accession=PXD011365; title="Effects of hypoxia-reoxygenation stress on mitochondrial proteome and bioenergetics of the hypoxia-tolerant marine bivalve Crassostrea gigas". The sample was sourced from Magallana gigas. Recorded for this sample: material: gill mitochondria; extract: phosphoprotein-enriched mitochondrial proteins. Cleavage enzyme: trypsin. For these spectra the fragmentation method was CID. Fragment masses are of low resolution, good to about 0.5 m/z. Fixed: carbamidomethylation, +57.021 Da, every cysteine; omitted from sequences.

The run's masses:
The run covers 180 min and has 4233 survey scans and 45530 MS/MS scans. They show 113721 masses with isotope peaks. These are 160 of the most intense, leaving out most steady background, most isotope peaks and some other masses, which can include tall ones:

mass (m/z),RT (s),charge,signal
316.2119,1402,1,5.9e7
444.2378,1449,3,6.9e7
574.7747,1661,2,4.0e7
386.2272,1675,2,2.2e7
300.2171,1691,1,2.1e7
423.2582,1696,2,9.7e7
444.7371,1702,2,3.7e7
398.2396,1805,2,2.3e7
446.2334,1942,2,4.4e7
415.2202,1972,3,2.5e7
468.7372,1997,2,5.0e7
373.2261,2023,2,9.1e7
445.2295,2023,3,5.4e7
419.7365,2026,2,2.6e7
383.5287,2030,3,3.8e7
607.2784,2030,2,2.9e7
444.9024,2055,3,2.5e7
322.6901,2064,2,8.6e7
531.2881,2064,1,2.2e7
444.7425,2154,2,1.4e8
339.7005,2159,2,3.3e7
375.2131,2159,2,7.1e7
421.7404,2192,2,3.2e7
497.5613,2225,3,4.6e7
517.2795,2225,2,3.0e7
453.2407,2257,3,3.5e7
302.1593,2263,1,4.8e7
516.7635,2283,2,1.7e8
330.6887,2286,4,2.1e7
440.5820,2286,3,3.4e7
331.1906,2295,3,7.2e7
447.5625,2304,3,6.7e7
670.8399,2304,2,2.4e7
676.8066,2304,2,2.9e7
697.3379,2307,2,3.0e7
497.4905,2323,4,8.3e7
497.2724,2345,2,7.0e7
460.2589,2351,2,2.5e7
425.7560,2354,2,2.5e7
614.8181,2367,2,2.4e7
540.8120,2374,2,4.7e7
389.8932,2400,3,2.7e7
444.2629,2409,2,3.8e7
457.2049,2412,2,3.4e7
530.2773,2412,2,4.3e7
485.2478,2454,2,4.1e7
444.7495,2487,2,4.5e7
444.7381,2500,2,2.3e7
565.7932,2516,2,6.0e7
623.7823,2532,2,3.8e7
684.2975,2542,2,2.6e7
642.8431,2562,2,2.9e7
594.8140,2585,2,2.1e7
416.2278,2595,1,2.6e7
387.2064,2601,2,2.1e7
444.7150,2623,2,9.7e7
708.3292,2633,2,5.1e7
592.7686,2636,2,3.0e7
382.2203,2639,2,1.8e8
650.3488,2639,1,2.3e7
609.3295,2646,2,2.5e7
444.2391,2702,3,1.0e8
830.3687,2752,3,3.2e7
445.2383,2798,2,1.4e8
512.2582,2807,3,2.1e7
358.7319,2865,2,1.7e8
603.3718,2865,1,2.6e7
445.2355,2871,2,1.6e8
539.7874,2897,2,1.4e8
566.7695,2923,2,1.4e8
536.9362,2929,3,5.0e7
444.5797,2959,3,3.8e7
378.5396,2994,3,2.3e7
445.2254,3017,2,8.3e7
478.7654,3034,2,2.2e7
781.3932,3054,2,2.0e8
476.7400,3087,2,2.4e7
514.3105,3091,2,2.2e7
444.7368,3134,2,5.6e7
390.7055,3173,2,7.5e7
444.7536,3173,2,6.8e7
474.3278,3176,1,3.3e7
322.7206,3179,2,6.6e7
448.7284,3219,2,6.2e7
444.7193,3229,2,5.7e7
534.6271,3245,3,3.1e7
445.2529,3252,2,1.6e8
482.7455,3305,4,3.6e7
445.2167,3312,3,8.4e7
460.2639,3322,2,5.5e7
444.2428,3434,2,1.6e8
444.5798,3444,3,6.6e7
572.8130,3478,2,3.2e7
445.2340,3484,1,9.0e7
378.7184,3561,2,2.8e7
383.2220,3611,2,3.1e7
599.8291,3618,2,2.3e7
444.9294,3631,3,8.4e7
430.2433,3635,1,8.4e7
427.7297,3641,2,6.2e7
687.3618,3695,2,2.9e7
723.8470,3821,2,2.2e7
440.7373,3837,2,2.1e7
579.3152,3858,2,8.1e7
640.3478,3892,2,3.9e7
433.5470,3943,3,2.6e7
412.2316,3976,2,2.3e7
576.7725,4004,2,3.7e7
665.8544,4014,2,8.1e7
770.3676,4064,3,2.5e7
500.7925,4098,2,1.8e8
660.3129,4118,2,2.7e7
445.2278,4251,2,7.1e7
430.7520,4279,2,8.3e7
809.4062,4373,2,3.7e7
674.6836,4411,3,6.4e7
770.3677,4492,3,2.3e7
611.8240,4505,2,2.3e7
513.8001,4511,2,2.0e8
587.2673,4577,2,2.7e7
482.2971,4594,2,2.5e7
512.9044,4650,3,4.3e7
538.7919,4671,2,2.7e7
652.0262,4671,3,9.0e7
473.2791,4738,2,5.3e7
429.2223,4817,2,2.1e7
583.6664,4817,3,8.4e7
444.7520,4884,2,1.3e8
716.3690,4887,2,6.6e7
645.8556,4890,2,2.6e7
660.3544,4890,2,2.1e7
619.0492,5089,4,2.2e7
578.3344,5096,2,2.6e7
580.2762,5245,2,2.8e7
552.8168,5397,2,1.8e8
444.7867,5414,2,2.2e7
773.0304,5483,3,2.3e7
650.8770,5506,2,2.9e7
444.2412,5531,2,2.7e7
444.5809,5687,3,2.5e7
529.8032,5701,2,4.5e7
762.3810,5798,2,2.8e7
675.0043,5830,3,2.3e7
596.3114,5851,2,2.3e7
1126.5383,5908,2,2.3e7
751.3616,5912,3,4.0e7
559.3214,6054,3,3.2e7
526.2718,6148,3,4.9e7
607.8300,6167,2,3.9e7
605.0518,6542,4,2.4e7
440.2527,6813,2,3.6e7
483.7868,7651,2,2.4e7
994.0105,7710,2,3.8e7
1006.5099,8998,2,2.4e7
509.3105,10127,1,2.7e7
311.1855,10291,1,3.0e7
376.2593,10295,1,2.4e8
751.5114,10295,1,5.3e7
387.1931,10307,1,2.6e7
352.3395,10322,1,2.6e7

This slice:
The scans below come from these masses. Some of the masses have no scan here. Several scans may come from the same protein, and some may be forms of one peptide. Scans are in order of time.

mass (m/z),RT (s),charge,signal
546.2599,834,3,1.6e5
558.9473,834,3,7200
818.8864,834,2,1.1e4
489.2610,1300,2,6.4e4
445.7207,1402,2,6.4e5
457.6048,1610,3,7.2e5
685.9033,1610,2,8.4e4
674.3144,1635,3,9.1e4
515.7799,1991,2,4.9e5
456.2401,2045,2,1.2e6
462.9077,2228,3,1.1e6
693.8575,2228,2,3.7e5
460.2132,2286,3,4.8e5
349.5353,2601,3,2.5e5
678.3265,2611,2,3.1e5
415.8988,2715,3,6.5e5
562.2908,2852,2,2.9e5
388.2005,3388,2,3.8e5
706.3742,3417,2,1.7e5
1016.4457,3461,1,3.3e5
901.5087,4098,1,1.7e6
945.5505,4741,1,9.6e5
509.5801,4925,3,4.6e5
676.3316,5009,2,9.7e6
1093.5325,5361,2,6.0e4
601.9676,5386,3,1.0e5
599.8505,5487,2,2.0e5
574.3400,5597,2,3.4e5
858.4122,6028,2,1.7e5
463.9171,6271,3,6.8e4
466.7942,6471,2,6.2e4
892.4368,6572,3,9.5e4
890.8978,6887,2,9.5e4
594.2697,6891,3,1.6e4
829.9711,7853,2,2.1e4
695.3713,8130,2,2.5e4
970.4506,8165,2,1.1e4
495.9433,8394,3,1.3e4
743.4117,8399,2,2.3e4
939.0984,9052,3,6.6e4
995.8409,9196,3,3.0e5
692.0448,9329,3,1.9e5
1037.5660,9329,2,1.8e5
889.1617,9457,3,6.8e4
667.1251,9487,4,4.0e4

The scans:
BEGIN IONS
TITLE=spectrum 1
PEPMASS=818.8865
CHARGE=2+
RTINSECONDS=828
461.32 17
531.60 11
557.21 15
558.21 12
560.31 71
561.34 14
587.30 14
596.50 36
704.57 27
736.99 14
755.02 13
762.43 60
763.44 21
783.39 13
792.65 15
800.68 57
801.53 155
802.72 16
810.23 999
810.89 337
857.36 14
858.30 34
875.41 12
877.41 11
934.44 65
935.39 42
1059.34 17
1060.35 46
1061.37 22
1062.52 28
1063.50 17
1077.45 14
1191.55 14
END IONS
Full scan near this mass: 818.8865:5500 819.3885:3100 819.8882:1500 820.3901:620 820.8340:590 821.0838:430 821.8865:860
Candidate sequences: {"QTSEEKGDSDVSQVK": "99%"}
Source protein: Uncharacterized protein (CGI_10018996, K1RWS4, Magallana gigas)
Interpreted peaks:
- 461.32: y4
- 560.31: y5
- 561.34: y5 isotope
- 596.50: y11(2+)
- 704.57: y13(2+)
- 762.43: y7
- 763.44: y7 isotope
- 810.23: precursor-H2O(2+)
- 858.30: b8-NH3
- 875.41: b8
- 1060.35: b10-NH3
- 1061.37: b10-NH3 isotope
- 1062.52: y10
- 1063.50: y10 isotope
- 1077.45: b10

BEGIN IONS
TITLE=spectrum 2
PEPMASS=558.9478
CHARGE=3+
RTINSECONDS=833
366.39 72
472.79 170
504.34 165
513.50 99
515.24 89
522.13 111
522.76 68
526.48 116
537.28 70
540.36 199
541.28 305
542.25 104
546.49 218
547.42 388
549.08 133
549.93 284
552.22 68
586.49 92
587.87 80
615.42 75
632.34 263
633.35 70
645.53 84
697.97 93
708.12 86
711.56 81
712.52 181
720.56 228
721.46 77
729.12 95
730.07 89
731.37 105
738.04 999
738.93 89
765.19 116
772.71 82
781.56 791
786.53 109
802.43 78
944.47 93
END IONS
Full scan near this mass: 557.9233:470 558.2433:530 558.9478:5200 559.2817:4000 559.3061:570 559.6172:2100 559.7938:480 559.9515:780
Candidate sequences: {"ISGQEKTEAVQNENK": "99%"}
Source protein: Uncharacterized protein (CGI_10018996, K1RWS4, Magallana gigas)
Interpreted peaks:
- 366.39: y6(2+)
- 472.79: b9(2+)
- 504.34: y4
- 513.50: b10-H2O(2+)
- 515.24: b5
- 522.76: b10(2+)
- 586.49: b11(2+)
- 632.34: y5
- 633.35: y5 isotope
- 645.53: y11(2+)
- 708.12: b13(2+)
- 731.37: y6
- 738.04: y13(2+)
- 765.19: b14(2+)
- 781.56: y14(2+)
- 802.43: y7
- 944.47: b9

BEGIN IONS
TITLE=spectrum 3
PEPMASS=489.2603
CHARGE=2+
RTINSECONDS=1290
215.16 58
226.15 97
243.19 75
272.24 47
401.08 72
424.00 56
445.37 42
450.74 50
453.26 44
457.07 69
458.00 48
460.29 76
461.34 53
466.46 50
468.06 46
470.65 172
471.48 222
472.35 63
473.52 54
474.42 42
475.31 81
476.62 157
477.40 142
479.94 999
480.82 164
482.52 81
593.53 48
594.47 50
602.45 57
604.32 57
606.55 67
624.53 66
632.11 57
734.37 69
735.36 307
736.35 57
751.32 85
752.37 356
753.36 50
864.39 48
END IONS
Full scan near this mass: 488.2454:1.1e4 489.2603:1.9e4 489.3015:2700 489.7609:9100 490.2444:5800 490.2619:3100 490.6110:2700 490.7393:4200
Candidate sequences: not identified

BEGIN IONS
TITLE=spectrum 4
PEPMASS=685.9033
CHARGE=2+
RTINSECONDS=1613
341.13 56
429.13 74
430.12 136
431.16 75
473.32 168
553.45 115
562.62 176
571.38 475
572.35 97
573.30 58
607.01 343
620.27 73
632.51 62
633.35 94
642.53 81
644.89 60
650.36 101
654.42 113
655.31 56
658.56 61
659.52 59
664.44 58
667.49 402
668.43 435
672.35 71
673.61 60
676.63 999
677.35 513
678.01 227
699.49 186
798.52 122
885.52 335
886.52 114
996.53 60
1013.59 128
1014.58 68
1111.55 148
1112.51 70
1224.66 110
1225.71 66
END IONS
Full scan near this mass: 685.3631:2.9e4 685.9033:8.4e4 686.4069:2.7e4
Candidate sequences: {"SAAQQSVKPTIIK": "99%"}
Source protein: Organic cation transporter protein (CGI_10015872, K1R3T8, Magallana gigas)
Interpreted peaks:
- 341.13: b4-NH3
- 571.38: y5
- 572.35: y5 isotope
- 607.01: y11(2+)
- 633.35: y12-H2O(2+)
- 642.53: y12(2+)
- 654.42: b7-H2O
- 672.35: b7
- 676.63: precursor-H2O(2+)
- 699.49: y6
- 798.52: y7
- 885.52: y8
- 886.52: y8 isotope
- 996.53: y9-NH3
- 1013.59: y9
- 1014.58: y9 isotope
- 1111.55: b11
- 1112.51: b11 isotope
- 1224.66: b12
- 1225.71: b12 isotope

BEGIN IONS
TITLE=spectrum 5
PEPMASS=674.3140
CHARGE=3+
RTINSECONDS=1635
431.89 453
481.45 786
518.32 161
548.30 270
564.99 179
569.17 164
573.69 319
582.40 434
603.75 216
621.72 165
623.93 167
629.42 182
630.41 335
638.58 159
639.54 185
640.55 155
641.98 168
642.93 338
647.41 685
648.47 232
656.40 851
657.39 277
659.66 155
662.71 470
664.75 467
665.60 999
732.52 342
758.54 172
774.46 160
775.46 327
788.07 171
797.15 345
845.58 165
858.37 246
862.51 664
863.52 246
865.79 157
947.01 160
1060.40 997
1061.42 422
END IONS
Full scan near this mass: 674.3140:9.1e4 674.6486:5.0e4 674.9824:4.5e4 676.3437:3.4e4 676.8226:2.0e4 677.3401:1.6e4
Candidate sequences: {"[Gln->pyro-Glu]-QTSEEKGDSDVSQVKEGSK": "99%"}
Source protein: Uncharacterized protein (CGI_10018996, K1RWS4, Magallana gigas)
Interpreted peaks:
- 431.89: y8(2+)
- 481.45: y9(2+)
- 548.30: y5
- 582.40: y11(2+)
- 603.75: y17(3+)
- 623.93: b12(2+)
- 629.42: y6-H2O
- 647.41: y6
- 648.47: y6 isotope
- 732.52: y14(2+)
- 775.46: y7
- 788.07: y15-H2O(2+)
- 797.15: y15(2+)
- 858.37: b8
- 862.51: y8
- 863.52: y8 isotope
- 865.79: b16(2+)
- 1060.40: b10
- 1061.42: b10 isotope

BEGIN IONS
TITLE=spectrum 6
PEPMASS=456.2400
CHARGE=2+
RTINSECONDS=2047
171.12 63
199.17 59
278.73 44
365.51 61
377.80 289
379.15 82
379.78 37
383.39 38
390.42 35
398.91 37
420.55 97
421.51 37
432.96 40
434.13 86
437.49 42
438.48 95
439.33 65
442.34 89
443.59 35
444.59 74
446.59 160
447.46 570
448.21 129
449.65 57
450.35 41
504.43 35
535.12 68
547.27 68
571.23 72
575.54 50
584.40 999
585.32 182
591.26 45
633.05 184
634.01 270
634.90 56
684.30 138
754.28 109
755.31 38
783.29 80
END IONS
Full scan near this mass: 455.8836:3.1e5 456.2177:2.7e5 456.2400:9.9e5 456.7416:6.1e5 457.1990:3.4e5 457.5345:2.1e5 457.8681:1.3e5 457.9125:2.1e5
Candidate sequences: no confident match

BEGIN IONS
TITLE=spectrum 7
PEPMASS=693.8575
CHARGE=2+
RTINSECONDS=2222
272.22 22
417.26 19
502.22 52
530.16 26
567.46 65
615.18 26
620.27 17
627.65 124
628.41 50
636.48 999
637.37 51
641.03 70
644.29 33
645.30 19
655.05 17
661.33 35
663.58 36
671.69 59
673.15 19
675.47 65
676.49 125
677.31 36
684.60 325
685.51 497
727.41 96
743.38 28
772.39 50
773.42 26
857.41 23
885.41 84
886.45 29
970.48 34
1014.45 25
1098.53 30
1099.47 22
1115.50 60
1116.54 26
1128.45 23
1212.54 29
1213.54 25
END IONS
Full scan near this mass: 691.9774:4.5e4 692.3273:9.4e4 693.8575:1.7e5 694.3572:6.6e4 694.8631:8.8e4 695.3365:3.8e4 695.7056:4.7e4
Candidate sequences: {"DRTEIQNLQNR": "99%"}
Source protein: Medium-chain acyl-CoA ligase ACSF2, mitochondrial (CGI_10015331, K1R4C4, Magallana gigas)
Interpreted peaks:
- 417.26: y3
- 502.22: b4
- 530.16: y4
- 615.18: b5
- 627.65: y10-H2O(2+)
- 636.48: y10(2+)
- 644.29: y5
- 684.60: precursor-H2O(2+)
- 743.38: b6
- 772.39: y6
- 773.42: y6 isotope
- 857.41: b7
- 885.41: y7
- 886.45: y7 isotope
- 970.48: b8
- 1014.45: y8
- 1115.50: y9
- 1116.54: y9 isotope
- 1212.54: b10
- 1213.54: b10 isotope

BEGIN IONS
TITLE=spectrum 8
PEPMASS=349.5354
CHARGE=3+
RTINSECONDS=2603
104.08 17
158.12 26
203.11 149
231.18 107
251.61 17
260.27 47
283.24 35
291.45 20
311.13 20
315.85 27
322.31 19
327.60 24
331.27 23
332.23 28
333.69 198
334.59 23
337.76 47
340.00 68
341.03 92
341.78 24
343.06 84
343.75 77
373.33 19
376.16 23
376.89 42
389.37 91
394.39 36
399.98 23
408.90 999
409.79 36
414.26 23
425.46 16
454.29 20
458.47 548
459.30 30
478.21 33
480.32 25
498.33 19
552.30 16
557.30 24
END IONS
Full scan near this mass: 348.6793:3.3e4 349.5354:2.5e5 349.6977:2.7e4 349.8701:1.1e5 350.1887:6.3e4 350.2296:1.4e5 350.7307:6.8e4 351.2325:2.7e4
Candidate sequences: {"MVADKIEIK": "99%"}
Source protein: Receptor protein-tyrosine kinase (A0A8W8IGM0, Magallana gigas)
Interpreted peaks:
- 203.11: a2
- 231.18: b2
- 260.27: y2
- 315.85: y5(2+)
- 389.37: y3
- 394.39: b7(2+)
- 408.90: y7(2+)
- 458.47: y8(2+)

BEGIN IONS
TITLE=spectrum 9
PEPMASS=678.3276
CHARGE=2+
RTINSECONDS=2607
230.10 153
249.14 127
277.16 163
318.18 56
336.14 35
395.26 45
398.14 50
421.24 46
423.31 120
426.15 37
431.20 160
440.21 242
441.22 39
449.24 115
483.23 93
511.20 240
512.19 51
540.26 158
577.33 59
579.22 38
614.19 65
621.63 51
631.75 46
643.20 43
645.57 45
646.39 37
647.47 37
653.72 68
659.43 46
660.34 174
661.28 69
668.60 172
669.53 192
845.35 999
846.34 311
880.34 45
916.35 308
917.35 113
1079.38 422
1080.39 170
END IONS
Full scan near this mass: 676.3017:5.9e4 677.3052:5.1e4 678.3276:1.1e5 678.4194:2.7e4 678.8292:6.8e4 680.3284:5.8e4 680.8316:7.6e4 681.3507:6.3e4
Candidate sequences: {"IYYAPTNDAAEK": "99%"}
Source protein: Kinesin-like protein 6 (A0A8W8N6P7, Magallana gigas)
Interpreted peaks:
- 249.14: a2
- 277.16: b2
- 423.31: y8(2+)
- 440.21: b3
- 441.22: b3 isotope
- 483.23: a4
- 511.20: b4
- 512.19: b4 isotope
- 540.26: y10(2+)
- 669.53: precursor-H2O(2+)
- 845.35: y8
- 846.34: y8 isotope
- 916.35: y9
- 917.35: y9 isotope
- 1079.38: y10

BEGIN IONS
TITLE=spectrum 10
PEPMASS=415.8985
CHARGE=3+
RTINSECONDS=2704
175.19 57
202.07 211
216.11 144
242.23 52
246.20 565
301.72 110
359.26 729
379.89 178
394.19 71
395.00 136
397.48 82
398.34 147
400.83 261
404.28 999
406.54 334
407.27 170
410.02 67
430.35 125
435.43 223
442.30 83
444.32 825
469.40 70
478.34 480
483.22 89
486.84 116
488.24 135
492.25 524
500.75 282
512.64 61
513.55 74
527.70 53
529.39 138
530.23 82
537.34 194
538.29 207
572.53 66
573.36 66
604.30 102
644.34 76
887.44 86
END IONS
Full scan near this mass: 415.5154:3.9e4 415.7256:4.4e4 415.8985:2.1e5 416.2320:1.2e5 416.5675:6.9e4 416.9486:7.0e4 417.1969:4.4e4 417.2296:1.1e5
Candidate sequences: {"KLSLSDNEIAR": "99%"}
Source protein: Protein lap4 (CGI_10025025, K1QIL3, Magallana gigas)
Interpreted peaks:
- 175.19: y1
- 242.23: b2
- 246.20: y2
- 301.72: y5(2+)
- 359.26: y3
- 379.89: b7(2+)
- 410.02: precursor-H2O(3+)
- 435.43: b8-H2O(2+)
- 442.30: b4
- 444.32: b8(2+)
- 488.24: y4
- 492.25: b9-H2O(2+) or b9-NH3(2+)
- 500.75: b9(2+)
- 529.39: b5
- 644.34: b6
- 887.44: b8

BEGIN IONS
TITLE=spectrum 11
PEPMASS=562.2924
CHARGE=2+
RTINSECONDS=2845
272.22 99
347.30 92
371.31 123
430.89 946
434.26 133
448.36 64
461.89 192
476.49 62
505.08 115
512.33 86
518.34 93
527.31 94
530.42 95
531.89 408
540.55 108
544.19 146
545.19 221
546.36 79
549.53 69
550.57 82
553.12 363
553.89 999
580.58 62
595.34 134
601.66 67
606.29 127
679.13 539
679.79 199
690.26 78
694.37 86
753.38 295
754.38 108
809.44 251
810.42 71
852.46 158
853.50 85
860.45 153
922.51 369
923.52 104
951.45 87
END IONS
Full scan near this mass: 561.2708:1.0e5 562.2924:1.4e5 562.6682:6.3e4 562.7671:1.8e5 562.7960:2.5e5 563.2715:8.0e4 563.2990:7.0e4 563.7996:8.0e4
Candidate sequences: {"TAVVFTASGDR": "99%"}
Source protein: Medium-chain acyl-CoA ligase ACSF2, mitochondrial (CGI_10015331, K1R4C4, Magallana gigas)
Interpreted peaks:
- 272.22: b3
- 347.30: y3
- 371.31: b4
- 434.26: y4
- 476.49: y9(2+)
- 518.34: b5
- 553.12: precursor-H2O(2+)
- 606.29: y6
- 753.38: y7
- 754.38: y7 isotope
- 852.46: y8
- 853.50: y8 isotope
- 951.45: y9

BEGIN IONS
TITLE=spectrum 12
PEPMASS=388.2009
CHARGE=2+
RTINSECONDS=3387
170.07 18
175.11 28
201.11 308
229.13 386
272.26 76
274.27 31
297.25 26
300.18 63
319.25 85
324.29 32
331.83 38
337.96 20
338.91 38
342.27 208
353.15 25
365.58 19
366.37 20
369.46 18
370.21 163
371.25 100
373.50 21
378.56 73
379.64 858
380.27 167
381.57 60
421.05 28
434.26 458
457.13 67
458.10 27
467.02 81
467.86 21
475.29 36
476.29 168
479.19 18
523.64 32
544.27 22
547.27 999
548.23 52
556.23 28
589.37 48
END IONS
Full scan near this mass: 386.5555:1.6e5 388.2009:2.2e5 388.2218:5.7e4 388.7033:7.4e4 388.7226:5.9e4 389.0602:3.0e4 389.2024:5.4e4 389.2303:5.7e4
Candidate sequences: {"DLLDGSR": "85%", "anything else": "15%"}
Source protein: Kinesin-like protein 6 (A0A8W8N6P7, Magallana gigas)
Interpreted peaks:
- 175.11: y1
- 201.11: a2
- 229.13: b2
- 319.25: y3
- 324.29: b3-H2O
- 342.27: b3
- 379.64: precursor-H2O(2+)
- 434.26: y4
- 547.27: y5
- 548.23: y5 isotope

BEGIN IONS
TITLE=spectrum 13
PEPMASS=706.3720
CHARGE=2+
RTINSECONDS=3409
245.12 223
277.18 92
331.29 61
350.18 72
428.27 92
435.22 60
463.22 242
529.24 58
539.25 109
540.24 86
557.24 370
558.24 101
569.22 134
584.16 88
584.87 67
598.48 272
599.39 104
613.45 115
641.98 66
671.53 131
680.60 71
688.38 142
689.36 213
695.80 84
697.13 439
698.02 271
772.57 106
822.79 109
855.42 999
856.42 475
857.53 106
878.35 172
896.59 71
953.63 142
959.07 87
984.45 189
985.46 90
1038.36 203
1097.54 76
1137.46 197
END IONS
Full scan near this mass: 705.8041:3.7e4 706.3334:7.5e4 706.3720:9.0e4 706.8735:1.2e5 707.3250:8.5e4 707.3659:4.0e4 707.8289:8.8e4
Candidate sequences: {"VSQLEPSAENLPK": "90%"}
Source protein: Uncharacterized protein (A0A8W8L5Y1, Magallana gigas)
Interpreted peaks:
- 428.27: b4
- 529.24: a5
- 539.25: b5-H2O
- 557.24: b5
- 558.24: b5 isotope
- 613.45: y11(2+)
- 697.13: precursor-H2O(2+)
- 855.42: y8
- 856.42: y8 isotope
- 984.45: y9
- 985.46: y9 isotope
- 1038.36: b10-NH3
- 1097.54: y10

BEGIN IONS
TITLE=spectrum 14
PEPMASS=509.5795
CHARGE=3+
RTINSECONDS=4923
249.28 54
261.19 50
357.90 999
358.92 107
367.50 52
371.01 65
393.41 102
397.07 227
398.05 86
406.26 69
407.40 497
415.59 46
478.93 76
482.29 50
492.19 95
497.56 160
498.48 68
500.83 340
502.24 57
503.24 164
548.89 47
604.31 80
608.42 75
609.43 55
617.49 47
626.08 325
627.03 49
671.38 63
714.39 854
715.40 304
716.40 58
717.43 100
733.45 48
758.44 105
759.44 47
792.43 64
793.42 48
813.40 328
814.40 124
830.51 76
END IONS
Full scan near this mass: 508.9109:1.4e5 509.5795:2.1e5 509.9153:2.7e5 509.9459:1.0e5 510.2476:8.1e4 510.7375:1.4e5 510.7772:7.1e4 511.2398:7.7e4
Candidate sequences: {"HCSLTDVPDDVLR": "90%"}
Source protein: Protein lap4 (CGI_10025025, K1QIL3, Magallana gigas)
Interpreted peaks:
- 357.90: y6(2+) or b6(2+)
- 407.40: y7(2+) or b7(2+)
- 502.24: y4
- 617.49: y5
- 714.39: y6 or b6
- 813.40: y7 or b7

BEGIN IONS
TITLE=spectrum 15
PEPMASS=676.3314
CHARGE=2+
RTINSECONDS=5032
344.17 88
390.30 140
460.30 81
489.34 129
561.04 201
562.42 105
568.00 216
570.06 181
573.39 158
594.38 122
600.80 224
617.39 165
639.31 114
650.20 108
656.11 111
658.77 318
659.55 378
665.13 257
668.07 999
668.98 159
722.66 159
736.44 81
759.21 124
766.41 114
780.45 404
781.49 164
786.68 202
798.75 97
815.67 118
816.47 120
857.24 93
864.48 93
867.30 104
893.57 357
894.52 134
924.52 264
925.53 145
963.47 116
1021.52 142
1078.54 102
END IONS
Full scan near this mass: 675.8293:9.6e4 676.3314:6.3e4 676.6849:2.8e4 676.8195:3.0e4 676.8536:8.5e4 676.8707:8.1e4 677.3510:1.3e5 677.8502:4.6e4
Candidate sequences: unidentified

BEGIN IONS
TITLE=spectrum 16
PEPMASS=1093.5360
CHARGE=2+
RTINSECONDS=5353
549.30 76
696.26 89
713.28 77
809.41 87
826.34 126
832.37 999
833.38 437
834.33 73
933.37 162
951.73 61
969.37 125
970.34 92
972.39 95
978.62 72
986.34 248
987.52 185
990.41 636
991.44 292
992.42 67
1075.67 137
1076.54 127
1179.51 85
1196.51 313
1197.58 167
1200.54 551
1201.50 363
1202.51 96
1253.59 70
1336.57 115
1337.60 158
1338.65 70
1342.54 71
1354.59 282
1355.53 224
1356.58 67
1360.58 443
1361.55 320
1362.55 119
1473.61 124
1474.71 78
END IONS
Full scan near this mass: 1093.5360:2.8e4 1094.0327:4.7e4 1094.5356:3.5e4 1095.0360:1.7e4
Candidate sequences: {"VIAENGEICPIGTPGELCTR": "90%"}
Source protein: Medium-chain acyl-CoA ligase ACSF2, mitochondrial (CGI_10015331, K1R4C4, Magallana gigas)
Interpreted peaks:
- 549.30: y4
- 696.26: b7-NH3
- 713.28: b7
- 809.41: b8-NH3
- 826.34: b8
- 832.37: y7
- 833.38: y7 isotope
- 933.37: y8
- 951.73: y17(2+)
- 969.37: b9-NH3
- 970.34: b9-NH3 isotope
- 972.39: y9-H2O
- 978.62: y18-H2O(2+)
- 986.34: b9
- 990.41: y9
- 991.44: y9 isotope
- 1179.51: b11-NH3
- 1196.51: b11
- 1197.58: b11 isotope
- 1200.54: y11
- 1201.50: y11 isotope
- 1253.59: b12
- 1336.57: b13-H2O
- 1337.60: b13-NH3
- 1338.65: b13-NH3 isotope
- 1342.54: y12-H2O
- 1354.59: b13
- 1355.53: b13 isotope
- 1360.58: y12
- 1361.55: y12 isotope
- 1473.61: y13
- 1474.71: y13 isotope

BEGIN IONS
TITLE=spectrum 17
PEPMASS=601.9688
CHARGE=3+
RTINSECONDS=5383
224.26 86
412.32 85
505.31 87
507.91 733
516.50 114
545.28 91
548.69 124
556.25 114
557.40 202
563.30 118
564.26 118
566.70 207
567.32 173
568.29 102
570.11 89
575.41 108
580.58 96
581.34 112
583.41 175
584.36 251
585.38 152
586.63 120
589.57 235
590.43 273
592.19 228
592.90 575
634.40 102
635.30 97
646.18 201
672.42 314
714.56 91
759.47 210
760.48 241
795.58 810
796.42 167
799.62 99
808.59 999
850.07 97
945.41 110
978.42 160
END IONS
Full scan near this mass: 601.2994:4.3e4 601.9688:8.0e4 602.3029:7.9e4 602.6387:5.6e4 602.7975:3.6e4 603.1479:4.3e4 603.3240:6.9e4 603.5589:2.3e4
Candidate sequences: {"STGESHLFWSPTVEVK": "90%"}
Source protein: Oxysterol-binding protein (A0A8W8N782, Magallana gigas)
Interpreted peaks:
- 566.70: b10(2+)
- 575.41: y5
- 672.42: y6
- 759.47: y7
- 808.59: y14(2+)
- 945.41: y8

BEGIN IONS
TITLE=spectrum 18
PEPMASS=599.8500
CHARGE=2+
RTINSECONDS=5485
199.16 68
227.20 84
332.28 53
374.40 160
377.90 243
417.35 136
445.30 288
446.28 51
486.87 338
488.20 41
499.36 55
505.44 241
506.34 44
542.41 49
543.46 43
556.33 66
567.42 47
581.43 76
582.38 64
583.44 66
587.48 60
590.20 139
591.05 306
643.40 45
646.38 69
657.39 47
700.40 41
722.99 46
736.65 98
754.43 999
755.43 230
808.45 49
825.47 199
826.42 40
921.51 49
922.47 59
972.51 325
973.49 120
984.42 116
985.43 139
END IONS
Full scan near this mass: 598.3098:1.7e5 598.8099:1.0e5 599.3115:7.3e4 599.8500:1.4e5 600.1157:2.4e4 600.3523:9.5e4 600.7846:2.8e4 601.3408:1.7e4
Candidate sequences: {"LIFAPTGPLNR": "99%"}
Source protein: Putative aminopeptidase W07G4.4 (CGI_10000669, K1PVV6, Magallana gigas)
Interpreted peaks:
- 199.16: a2
- 227.20: b2
- 374.40: b3
- 377.90: y7(2+)
- 417.35: a4
- 445.30: b4
- 446.28: b4 isotope
- 486.87: y9(2+)
- 499.36: y4
- 542.41: b5
- 556.33: y5
- 591.05: precursor-H2O(2+)
- 643.40: b6
- 657.39: y6
- 700.40: b7
- 754.43: y7
- 755.43: y7 isotope
- 808.45: y8-NH3
- 825.47: y8
- 826.42: y8 isotope
- 972.51: y9
- 973.49: y9 isotope

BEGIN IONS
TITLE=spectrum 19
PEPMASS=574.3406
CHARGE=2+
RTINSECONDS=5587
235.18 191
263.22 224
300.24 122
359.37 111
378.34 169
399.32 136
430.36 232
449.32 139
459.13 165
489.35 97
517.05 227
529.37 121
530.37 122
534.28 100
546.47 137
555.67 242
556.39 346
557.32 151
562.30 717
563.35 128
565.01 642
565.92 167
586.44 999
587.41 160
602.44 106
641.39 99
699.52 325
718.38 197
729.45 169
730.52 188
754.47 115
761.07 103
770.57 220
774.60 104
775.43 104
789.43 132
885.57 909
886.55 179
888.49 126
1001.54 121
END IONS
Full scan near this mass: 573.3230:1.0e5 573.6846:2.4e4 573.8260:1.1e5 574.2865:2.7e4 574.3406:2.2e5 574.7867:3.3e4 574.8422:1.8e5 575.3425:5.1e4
Candidate sequences: {"VYDALGVAVLK": "99%"}
Source protein: Kinesin-like protein 6 (A0A8W8N6P7, Magallana gigas)
Interpreted peaks:
- 235.18: a2
- 263.22: b2
- 359.37: y3
- 378.34: b3
- 430.36: y4
- 449.32: b4
- 529.37: y5
- 562.30: b5
- 563.35: b5 isotope
- 565.01: precursor-H2O(2+)
- 586.44: y6
- 587.41: y6 isotope
- 699.52: y7
- 718.38: b7
- 770.57: y8
- 789.43: b8
- 885.57: y9
- 886.55: y9 isotope
- 888.49: b9
- 1001.54: b10

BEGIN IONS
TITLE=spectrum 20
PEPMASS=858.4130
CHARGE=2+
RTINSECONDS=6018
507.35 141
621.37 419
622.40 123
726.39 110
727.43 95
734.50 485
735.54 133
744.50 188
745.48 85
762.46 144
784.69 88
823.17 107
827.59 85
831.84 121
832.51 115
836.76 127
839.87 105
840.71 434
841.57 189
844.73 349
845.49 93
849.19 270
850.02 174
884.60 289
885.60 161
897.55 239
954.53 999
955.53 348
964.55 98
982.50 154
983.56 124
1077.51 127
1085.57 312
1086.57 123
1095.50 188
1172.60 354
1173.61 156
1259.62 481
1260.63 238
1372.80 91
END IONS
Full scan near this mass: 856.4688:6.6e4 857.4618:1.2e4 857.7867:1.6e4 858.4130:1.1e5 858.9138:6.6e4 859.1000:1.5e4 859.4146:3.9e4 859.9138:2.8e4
Candidate sequences: {"GQASLSSMGYLNNFAR": "99%"}
Source protein: Rho GTPase-activating protein 1 (A0A8W8J414, Magallana gigas)
Interpreted peaks:
- 507.35: y4
- 621.37: y5
- 622.40: y5 isotope
- 734.50: y6
- 735.54: y6 isotope
- 762.46: b8
- 897.55: y7
- 954.53: y8
- 955.53: y8 isotope
- 964.55: b10-H2O
- 982.50: b10
- 1077.51: b11-H2O
- 1085.57: y9
- 1086.57: y9 isotope
- 1095.50: b11
- 1172.60: y10
- 1173.61: y10 isotope
- 1259.62: y11
- 1260.63: y11 isotope
- 1372.80: y12

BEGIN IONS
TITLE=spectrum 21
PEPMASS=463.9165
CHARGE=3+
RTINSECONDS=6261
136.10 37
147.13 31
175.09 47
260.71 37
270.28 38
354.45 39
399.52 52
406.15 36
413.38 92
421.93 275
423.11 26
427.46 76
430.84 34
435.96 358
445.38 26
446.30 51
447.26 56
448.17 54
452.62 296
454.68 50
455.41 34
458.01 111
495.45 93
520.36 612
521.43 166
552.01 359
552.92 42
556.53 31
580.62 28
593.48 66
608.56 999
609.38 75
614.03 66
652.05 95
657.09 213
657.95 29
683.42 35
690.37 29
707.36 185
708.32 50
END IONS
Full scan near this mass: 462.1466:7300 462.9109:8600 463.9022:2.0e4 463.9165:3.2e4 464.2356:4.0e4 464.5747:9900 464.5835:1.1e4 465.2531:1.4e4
Candidate sequences: {"DILSASIPGFDVR": "60%", "anything else": "40%"}
Source protein: Latrophilin-3 (A0A8W8IV05, Magallana gigas), if the peptide is right
Interpreted peaks:
- 175.09: y1
- 458.01: precursor-H2O(3+)
- 593.48: y5
- 608.56: b12(2+)
- 690.37: y6

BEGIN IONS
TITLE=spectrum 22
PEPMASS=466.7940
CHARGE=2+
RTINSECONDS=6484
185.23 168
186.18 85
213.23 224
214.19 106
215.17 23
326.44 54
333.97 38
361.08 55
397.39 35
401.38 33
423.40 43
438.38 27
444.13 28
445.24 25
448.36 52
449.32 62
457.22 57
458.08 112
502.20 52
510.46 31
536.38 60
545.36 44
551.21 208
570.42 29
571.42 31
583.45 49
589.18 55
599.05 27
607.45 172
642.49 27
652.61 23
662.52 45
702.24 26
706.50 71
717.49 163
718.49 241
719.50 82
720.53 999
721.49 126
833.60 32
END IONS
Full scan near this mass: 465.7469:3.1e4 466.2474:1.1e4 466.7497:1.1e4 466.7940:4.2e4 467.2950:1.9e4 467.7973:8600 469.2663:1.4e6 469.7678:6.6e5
Candidate sequences: {"VLLALFEK": "99%"}
Source protein: Ganglioside-induced differentiation-associated protein 1 (CGI_10027055, K1R6K4, Magallana gigas)
Interpreted peaks:
- 185.23: a2
- 213.23: b2
- 326.44: b3
- 397.39: b4
- 423.40: y3
- 458.08: precursor-H2O(2+)
- 510.46: b5
- 536.38: y4
- 607.45: y5
- 720.53: y6
- 721.49: y6 isotope
- 833.60: y7

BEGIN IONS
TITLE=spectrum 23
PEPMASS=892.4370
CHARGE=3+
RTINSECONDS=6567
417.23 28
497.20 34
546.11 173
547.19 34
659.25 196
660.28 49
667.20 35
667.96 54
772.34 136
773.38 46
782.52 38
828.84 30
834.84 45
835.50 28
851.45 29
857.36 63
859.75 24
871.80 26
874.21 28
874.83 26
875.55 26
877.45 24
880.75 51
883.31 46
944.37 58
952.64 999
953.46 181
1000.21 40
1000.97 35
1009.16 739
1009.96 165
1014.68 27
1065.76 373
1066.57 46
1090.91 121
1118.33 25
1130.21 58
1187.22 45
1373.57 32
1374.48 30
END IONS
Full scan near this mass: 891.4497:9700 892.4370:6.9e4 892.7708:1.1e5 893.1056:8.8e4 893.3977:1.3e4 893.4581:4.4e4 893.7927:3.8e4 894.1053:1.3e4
Candidate sequences: {"[Acetyl]-MENEIINPETESPSYNLQQIKR": "90%"}
Source protein: RETREG1-3/ARL6IP-like N-terminal reticulon-homology domain-containing protein (A0A8W8JBT1, Magallana gigas)
Interpreted peaks:
- 417.23: b3
- 546.11: b4
- 547.19: b4 isotope
- 659.25: b5
- 660.28: b5 isotope
- 772.34: b6
- 773.38: b6 isotope
- 782.52: y13(2+)
- 952.64: y16(2+)
- 1009.16: y17(2+)
- 1065.76: y18(2+)
- 1130.21: y19(2+)

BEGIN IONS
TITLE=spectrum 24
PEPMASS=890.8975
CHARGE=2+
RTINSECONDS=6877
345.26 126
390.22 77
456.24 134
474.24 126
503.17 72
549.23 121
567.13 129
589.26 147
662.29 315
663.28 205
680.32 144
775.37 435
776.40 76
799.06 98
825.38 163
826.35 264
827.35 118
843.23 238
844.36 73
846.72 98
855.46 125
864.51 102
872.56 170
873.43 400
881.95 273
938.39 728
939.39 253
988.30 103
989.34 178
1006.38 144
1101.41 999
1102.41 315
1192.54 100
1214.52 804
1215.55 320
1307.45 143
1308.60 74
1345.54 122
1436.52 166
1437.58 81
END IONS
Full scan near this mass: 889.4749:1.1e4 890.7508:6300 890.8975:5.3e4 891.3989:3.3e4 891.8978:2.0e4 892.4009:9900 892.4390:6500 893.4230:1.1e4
Candidate sequences: {"GYNTMLYYWDEPTK": "99%"}
Source protein: Medium-chain acyl-CoA ligase ACSF2, mitochondrial (CGI_10015331, K1R4C4, Magallana gigas)
Interpreted peaks:
- 345.26: y3
- 456.24: y4-H2O
- 474.24: y4
- 549.23: b5-H2O
- 567.13: b5
- 589.26: y5
- 662.29: b6-H2O
- 680.32: b6
- 775.37: y6
- 776.40: y6 isotope
- 825.38: b7-H2O
- 826.35: b7-NH3
- 827.35: b7-NH3 isotope
- 843.23: b7
- 844.36: b7 isotope
- 881.95: precursor-H2O(2+)
- 938.39: y7
- 939.39: y7 isotope
- 988.30: b8-H2O
- 989.34: b8-NH3
- 1006.38: b8
- 1101.41: y8
- 1102.41: y8 isotope
- 1192.54: b9
- 1214.52: y9
- 1215.55: y9 isotope
- 1307.45: b10
- 1308.60: b10 isotope
- 1345.54: y10
- 1436.52: b11
- 1437.58: b11 isotope

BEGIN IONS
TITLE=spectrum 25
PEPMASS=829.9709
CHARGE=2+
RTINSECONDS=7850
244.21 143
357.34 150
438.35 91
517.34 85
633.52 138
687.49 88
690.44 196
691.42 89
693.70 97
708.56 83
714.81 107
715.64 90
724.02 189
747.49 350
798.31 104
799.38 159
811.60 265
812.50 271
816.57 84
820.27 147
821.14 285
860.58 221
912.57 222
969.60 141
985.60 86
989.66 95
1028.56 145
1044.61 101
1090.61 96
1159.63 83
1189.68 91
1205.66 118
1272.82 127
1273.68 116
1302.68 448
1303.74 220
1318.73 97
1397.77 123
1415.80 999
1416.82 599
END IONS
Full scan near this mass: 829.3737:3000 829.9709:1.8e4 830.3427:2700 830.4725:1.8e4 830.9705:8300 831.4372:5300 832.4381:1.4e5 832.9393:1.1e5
Candidate sequences: {"VLQLDTEIGGYLIPK": "99%"}
Source protein: Organic cation transporter protein (CGI_10015872, K1R3T8, Magallana gigas)
Interpreted peaks:
- 244.21: y2
- 357.34: y3
- 633.52: y5
- 690.44: y6
- 691.42: y6 isotope
- 724.02: y13(2+)
- 747.49: y7
- 799.38: b7
- 821.14: precursor-H2O(2+)
- 860.58: y8
- 912.57: b8
- 969.60: b9
- 989.66: y9
- 1090.61: y10
- 1189.68: b11
- 1205.66: y11
- 1302.68: b12
- 1303.74: b12 isotope
- 1318.73: y12
- 1397.77: b13-H2O
- 1415.80: b13
- 1416.82: b13 isotope

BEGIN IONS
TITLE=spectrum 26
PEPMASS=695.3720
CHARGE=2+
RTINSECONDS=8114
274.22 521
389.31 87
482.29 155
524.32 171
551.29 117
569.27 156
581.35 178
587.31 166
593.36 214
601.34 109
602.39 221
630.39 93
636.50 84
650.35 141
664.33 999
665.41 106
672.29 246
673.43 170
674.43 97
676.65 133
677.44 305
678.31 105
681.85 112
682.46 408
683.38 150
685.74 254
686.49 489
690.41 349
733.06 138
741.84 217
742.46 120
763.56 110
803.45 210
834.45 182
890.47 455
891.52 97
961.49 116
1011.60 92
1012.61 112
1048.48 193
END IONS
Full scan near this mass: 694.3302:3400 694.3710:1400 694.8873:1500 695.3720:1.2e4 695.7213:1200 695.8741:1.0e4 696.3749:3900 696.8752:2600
Candidate sequences: {"DILSASIPGFDVR": "99%"}
Source protein: Latrophilin-3 (A0A8W8IV05, Magallana gigas)
Interpreted peaks:
- 274.22: y2
- 389.31: y3
- 482.29: b5-H2O
- 569.27: b6-H2O
- 581.35: y11(2+)
- 587.31: b6
- 593.36: y5
- 682.46: b7-H2O
- 683.38: b7-H2O isotope
- 686.49: precursor-H2O(2+)
- 690.41: y6
- 803.45: y7
- 890.47: y8
- 891.52: y8 isotope
- 961.49: y9
- 1048.48: y10

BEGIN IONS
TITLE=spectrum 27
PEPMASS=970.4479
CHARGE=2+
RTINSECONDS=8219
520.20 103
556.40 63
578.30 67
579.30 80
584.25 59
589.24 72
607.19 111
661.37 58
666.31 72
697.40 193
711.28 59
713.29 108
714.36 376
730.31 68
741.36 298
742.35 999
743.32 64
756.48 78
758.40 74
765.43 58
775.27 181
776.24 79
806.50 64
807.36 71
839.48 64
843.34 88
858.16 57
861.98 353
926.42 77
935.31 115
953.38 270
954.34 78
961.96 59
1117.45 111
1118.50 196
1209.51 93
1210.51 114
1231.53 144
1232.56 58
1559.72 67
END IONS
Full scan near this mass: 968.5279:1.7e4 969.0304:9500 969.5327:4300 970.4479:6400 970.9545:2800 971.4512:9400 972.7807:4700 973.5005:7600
Candidate sequences: none found

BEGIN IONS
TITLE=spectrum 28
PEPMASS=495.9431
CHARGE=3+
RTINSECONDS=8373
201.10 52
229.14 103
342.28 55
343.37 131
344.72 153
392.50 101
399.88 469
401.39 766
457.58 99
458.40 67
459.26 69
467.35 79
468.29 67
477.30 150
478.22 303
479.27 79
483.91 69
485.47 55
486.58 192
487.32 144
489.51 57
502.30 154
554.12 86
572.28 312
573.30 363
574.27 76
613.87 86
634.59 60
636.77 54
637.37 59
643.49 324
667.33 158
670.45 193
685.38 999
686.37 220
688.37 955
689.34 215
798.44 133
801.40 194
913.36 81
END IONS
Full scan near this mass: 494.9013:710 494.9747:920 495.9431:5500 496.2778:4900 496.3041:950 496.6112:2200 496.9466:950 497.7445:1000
Candidate sequences: {"SLEELLLDANQLK": "99%"}
Source protein: Protein lap4 (CGI_10025025, K1QIL3, Magallana gigas)
Interpreted peaks:
- 201.10: b2
- 343.37: b6(2+)
- 344.72: y6(2+)
- 399.88: b7(2+)
- 401.39: y7(2+)
- 457.58: b8(2+) or y8(2+)
- 459.26: b4
- 483.91: b9-H2O(2+)
- 502.30: y4
- 572.28: b5
- 573.30: y5
- 574.27: y5 isotope
- 613.87: b11(2+)
- 643.49: y11(2+)
- 667.33: b6-H2O
- 670.45: b12(2+)
- 685.38: b6
- 686.37: b6 isotope
- 688.37: y6
- 689.34: y6 isotope
- 798.44: b7
- 801.40: y7
- 913.36: b8

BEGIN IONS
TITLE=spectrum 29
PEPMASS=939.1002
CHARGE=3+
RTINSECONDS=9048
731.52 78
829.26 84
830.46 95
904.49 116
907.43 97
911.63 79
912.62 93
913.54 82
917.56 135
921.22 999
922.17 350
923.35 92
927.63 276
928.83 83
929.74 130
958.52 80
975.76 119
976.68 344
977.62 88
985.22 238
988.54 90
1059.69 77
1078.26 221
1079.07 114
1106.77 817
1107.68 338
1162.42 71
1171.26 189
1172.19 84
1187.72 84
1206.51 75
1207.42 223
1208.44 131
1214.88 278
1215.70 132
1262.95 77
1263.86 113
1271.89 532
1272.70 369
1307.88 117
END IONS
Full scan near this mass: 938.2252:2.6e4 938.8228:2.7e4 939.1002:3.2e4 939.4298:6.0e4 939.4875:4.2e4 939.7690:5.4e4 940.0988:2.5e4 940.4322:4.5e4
Candidate sequences: {"CINSEGWQPNMILDDGGDATHLMLK": "90%"}
Source protein: Adenosylhomocysteinase (A0A8W8LLR5, Magallana gigas)
Interpreted peaks:
- 911.63: y8-NH3
- 921.22: y17(2+)
- 958.52: b8-NH3
- 985.22: y18(2+)
- 1078.26: y19(2+)
- 1106.77: y20(2+)
- 1162.42: y21-H2O(2+)
- 1171.26: y21(2+)
- 1214.88: y22(2+)
- 1262.95: y23-H2O(2+)
- 1271.89: y23(2+)

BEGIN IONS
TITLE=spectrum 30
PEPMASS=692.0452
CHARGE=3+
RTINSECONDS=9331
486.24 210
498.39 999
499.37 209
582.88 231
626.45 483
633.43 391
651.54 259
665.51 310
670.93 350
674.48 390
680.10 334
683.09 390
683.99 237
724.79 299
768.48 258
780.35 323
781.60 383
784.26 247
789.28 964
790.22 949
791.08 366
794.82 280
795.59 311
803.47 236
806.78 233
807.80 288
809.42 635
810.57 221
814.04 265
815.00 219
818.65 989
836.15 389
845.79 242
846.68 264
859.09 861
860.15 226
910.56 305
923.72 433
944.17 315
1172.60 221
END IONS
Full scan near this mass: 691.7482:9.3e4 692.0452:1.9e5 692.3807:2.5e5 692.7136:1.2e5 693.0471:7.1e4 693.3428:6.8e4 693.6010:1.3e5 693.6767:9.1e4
Candidate sequences: {"DLQEPLLTFDLYQPILR": "99%"}
Source protein: Rho GTPase-activating protein 1 (A0A8W8J414, Magallana gigas)
Interpreted peaks:
- 486.24: b4
- 498.39: y4
- 499.37: y4 isotope
- 582.88: y9(2+)
- 626.45: y5
- 633.43: y10(2+)
- 724.79: b12(2+)
- 789.28: b13(2+)
- 794.82: y13(2+)
- 809.42: b7
- 810.57: b7 isotope
- 910.56: b8
- 923.72: y15(2+)
- 1172.60: b10

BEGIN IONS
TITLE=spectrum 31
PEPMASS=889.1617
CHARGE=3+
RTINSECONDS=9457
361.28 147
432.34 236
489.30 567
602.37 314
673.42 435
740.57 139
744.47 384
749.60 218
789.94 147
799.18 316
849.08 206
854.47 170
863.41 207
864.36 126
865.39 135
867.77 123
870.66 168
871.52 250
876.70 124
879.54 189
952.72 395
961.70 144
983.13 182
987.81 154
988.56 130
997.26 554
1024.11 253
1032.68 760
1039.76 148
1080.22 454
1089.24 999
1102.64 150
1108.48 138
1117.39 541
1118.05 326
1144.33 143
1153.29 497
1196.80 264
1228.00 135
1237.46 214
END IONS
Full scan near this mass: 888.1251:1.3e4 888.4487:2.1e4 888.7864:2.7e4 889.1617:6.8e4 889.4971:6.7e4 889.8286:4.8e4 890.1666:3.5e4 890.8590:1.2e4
Candidate sequences: {"IIGCTHITAQTAVLVETLAALGASVR": "90%"}
Source protein: Adenosylhomocysteinase (A0A8W8LLR5, Magallana gigas)
Interpreted peaks:
- 361.28: y3
- 432.34: y4
- 489.30: y5
- 602.37: y6
- 673.42: y7
- 740.57: b14(2+)
- 744.47: y8
- 789.94: b15(2+)
- 854.47: b16(2+)
- 876.70: y18-H2O(2+)
- 952.72: b18-H2O(2+)
- 961.70: b18(2+)
- 997.26: b19(2+)
- 1032.68: b20(2+)
- 1080.22: b21-H2O(2+)
- 1089.24: b21(2+)
- 1102.64: y22-H2O(2+)
- 1117.39: b22(2+)
- 1144.33: b23-H2O(2+)
- 1153.29: b23(2+)
- 1196.80: b24(2+)

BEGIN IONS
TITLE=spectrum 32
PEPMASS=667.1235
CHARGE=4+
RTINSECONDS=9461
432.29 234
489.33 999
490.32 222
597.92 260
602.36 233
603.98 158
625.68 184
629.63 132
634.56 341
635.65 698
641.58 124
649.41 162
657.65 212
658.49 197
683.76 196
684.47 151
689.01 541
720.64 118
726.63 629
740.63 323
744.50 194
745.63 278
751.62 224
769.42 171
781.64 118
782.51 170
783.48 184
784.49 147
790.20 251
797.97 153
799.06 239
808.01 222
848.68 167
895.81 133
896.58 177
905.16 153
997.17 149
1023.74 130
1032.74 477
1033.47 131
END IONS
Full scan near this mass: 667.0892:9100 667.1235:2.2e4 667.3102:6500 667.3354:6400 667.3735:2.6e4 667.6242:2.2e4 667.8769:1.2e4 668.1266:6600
The same neutral mass as scan 31, at another charge and at about the same time. Shared peaks include scan 31's b14(2+), b15(2+), b19(2+), b20(2+), y4, y5, y6 and y8.
Candidate sequences: {"IIGCTHITAQTAVLVETLAALGASVR": "90%"}
Source protein: Adenosylhomocysteinase (A0A8W8LLR5, Magallana gigas)
Interpreted peaks:
- 432.29: y4
- 489.33: y5
- 490.32: y5 isotope
- 602.36: y6
- 634.56: b12(2+)
- 740.63: b14(2+)
- 744.50: y8
- 790.20: b15(2+)
- 905.16: b17(2+)
- 997.17: b19(2+)
- 1023.74: b20-H2O(2+)
- 1032.74: b20(2+)

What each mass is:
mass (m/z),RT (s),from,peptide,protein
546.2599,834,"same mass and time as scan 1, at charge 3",QTSEEKGDSDVSQVK,Uncharacterized protein (K1RWS4)
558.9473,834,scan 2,ISGQEKTEAVQNENK,Uncharacterized protein (K1RWS4)
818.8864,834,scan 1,QTSEEKGDSDVSQVK,Uncharacterized protein (K1RWS4)
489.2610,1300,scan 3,unknown,-
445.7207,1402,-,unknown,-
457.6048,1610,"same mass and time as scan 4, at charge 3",SAAQQSVKPTIIK,Organic cation transporter protein (K1R3T8)
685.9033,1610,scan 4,SAAQQSVKPTIIK,Organic cation transporter protein (K1R3T8)
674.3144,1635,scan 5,[Gln->pyro-Glu]-QTSEEKGDSDVSQVKEGSK,Uncharacterized protein (K1RWS4)
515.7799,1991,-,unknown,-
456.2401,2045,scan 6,unknown,-
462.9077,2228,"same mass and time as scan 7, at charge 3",DRTEIQNLQNR,"Medium-chain acyl-CoA ligase ACSF2, mitochondrial (K1R4C4)"
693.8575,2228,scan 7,DRTEIQNLQNR,"Medium-chain acyl-CoA ligase ACSF2, mitochondrial (K1R4C4)"
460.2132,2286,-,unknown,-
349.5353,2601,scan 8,MVADKIEIK,Receptor protein-tyrosine kinase (A0A8W8IGM0)
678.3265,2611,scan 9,IYYAPTNDAAEK,Kinesin-like protein 6 (A0A8W8N6P7)
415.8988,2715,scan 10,KLSLSDNEIAR,Protein lap4 (K1QIL3)
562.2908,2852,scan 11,TAVVFTASGDR,"Medium-chain acyl-CoA ligase ACSF2, mitochondrial (K1R4C4)"
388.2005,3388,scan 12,DLLDGSR,Kinesin-like protein 6 (A0A8W8N6P7)
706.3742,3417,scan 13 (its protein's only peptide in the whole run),VSQLEPSAENLPK,Uncharacterized protein (A0A8W8L5Y1) (rests on one peptide)
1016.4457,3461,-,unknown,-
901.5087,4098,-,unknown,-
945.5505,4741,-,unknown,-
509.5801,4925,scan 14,HCSLTDVPDDVLR,Protein lap4 (K1QIL3)
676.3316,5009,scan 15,unknown,-
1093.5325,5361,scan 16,VIAENGEICPIGTPGELCTR,"Medium-chain acyl-CoA ligase ACSF2, mitochondrial (K1R4C4)"
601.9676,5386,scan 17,STGESHLFWSPTVEVK,Oxysterol-binding protein (A0A8W8N782)
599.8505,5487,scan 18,LIFAPTGPLNR,Putative aminopeptidase W07G4.4 (K1PVV6)
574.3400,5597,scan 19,VYDALGVAVLK,Kinesin-like protein 6 (A0A8W8N6P7)
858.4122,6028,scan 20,GQASLSSMGYLNNFAR,Rho GTPase-activating protein 1 (A0A8W8J414)
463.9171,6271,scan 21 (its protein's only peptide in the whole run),DILSASIPGFDVR (uncertain),"Latrophilin-3 (A0A8W8IV05), if the peptide is right (rests on one peptide)"
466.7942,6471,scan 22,VLLALFEK,Ganglioside-induced differentiation-associated protein 1 (K1R6K4)
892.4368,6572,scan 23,[Acetyl]-MENEIINPETESPSYNLQQIKR,RETREG1-3/ARL6IP-like N-terminal reticulon-homology domain-containing protein (A0A8W8JBT1)
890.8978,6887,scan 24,GYNTMLYYWDEPTK,"Medium-chain acyl-CoA ligase ACSF2, mitochondrial (K1R4C4)"
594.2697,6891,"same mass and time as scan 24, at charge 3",GYNTMLYYWDEPTK,"Medium-chain acyl-CoA ligase ACSF2, mitochondrial (K1R4C4)"
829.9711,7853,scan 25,VLQLDTEIGGYLIPK,Organic cation transporter protein (K1R3T8)
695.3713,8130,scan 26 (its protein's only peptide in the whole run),DILSASIPGFDVR,Latrophilin-3 (A0A8W8IV05) (rests on one peptide)
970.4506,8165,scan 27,unknown,-
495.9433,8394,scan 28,SLEELLLDANQLK,Protein lap4 (K1QIL3)
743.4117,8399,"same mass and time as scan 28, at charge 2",SLEELLLDANQLK,Protein lap4 (K1QIL3)
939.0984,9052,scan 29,CINSEGWQPNMILDDGGDATHLMLK,Adenosylhomocysteinase (A0A8W8LLR5)
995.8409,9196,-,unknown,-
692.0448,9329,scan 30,DLQEPLLTFDLYQPILR,Rho GTPase-activating protein 1 (A0A8W8J414)
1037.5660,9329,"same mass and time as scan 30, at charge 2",DLQEPLLTFDLYQPILR,Rho GTPase-activating protein 1 (A0A8W8J414)
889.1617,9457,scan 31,IIGCTHITAQTAVLVETLAALGASVR,Adenosylhomocysteinase (A0A8W8LLR5)
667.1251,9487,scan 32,IIGCTHITAQTAVLVETLAALGASVR,Adenosylhomocysteinase (A0A8W8LLR5)

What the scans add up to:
- Scans 1, 2 and 5: 3 peptides of Uncharacterized protein (CGI_10018996, K1RWS4, Magallana gigas). These scans cover residues 223-241 and 253-267 of its 474 residues.
- Scans 4 and 25: 2 peptides of Organic cation transporter protein (CGI_10015872, K1R3T8, Magallana gigas). These scans cover residues 688-700 and 906-920 of its 999 residues.
- Scans 7, 11, 16 and 24: 4 peptides of Medium-chain acyl-CoA ligase ACSF2, mitochondrial (CGI_10015331, K1R4C4, Magallana gigas). These scans cover residues 78-88, 230-240 and 430-463 of its 606 residues.
- Scans 9, 12 and 19: 3 peptides of Kinesin-like protein 6 (A0A8W8N6P7, Magallana gigas). These scans cover residues 58-68, 141-147 and 911-922 of its 1036 residues.
- Scans 10, 14 and 28: 3 peptides of Protein lap4 (CGI_10025025, K1QIL3, Magallana gigas). These scans cover residues 22-34, 38-50 and 64-74 of its 1780 residues.
- Scans 20 and 30: 2 peptides of Rho GTPase-activating protein 1 (A0A8W8J414, Magallana gigas). These scans cover residues 382-398 and 464-479 of its 491 residues.
- Scans 29, 31 and 32: 2 peptides of Adenosylhomocysteinase (A0A8W8LLR5, Magallana gigas). These scans cover residues 149-174 and 216-240 of its 531 residues.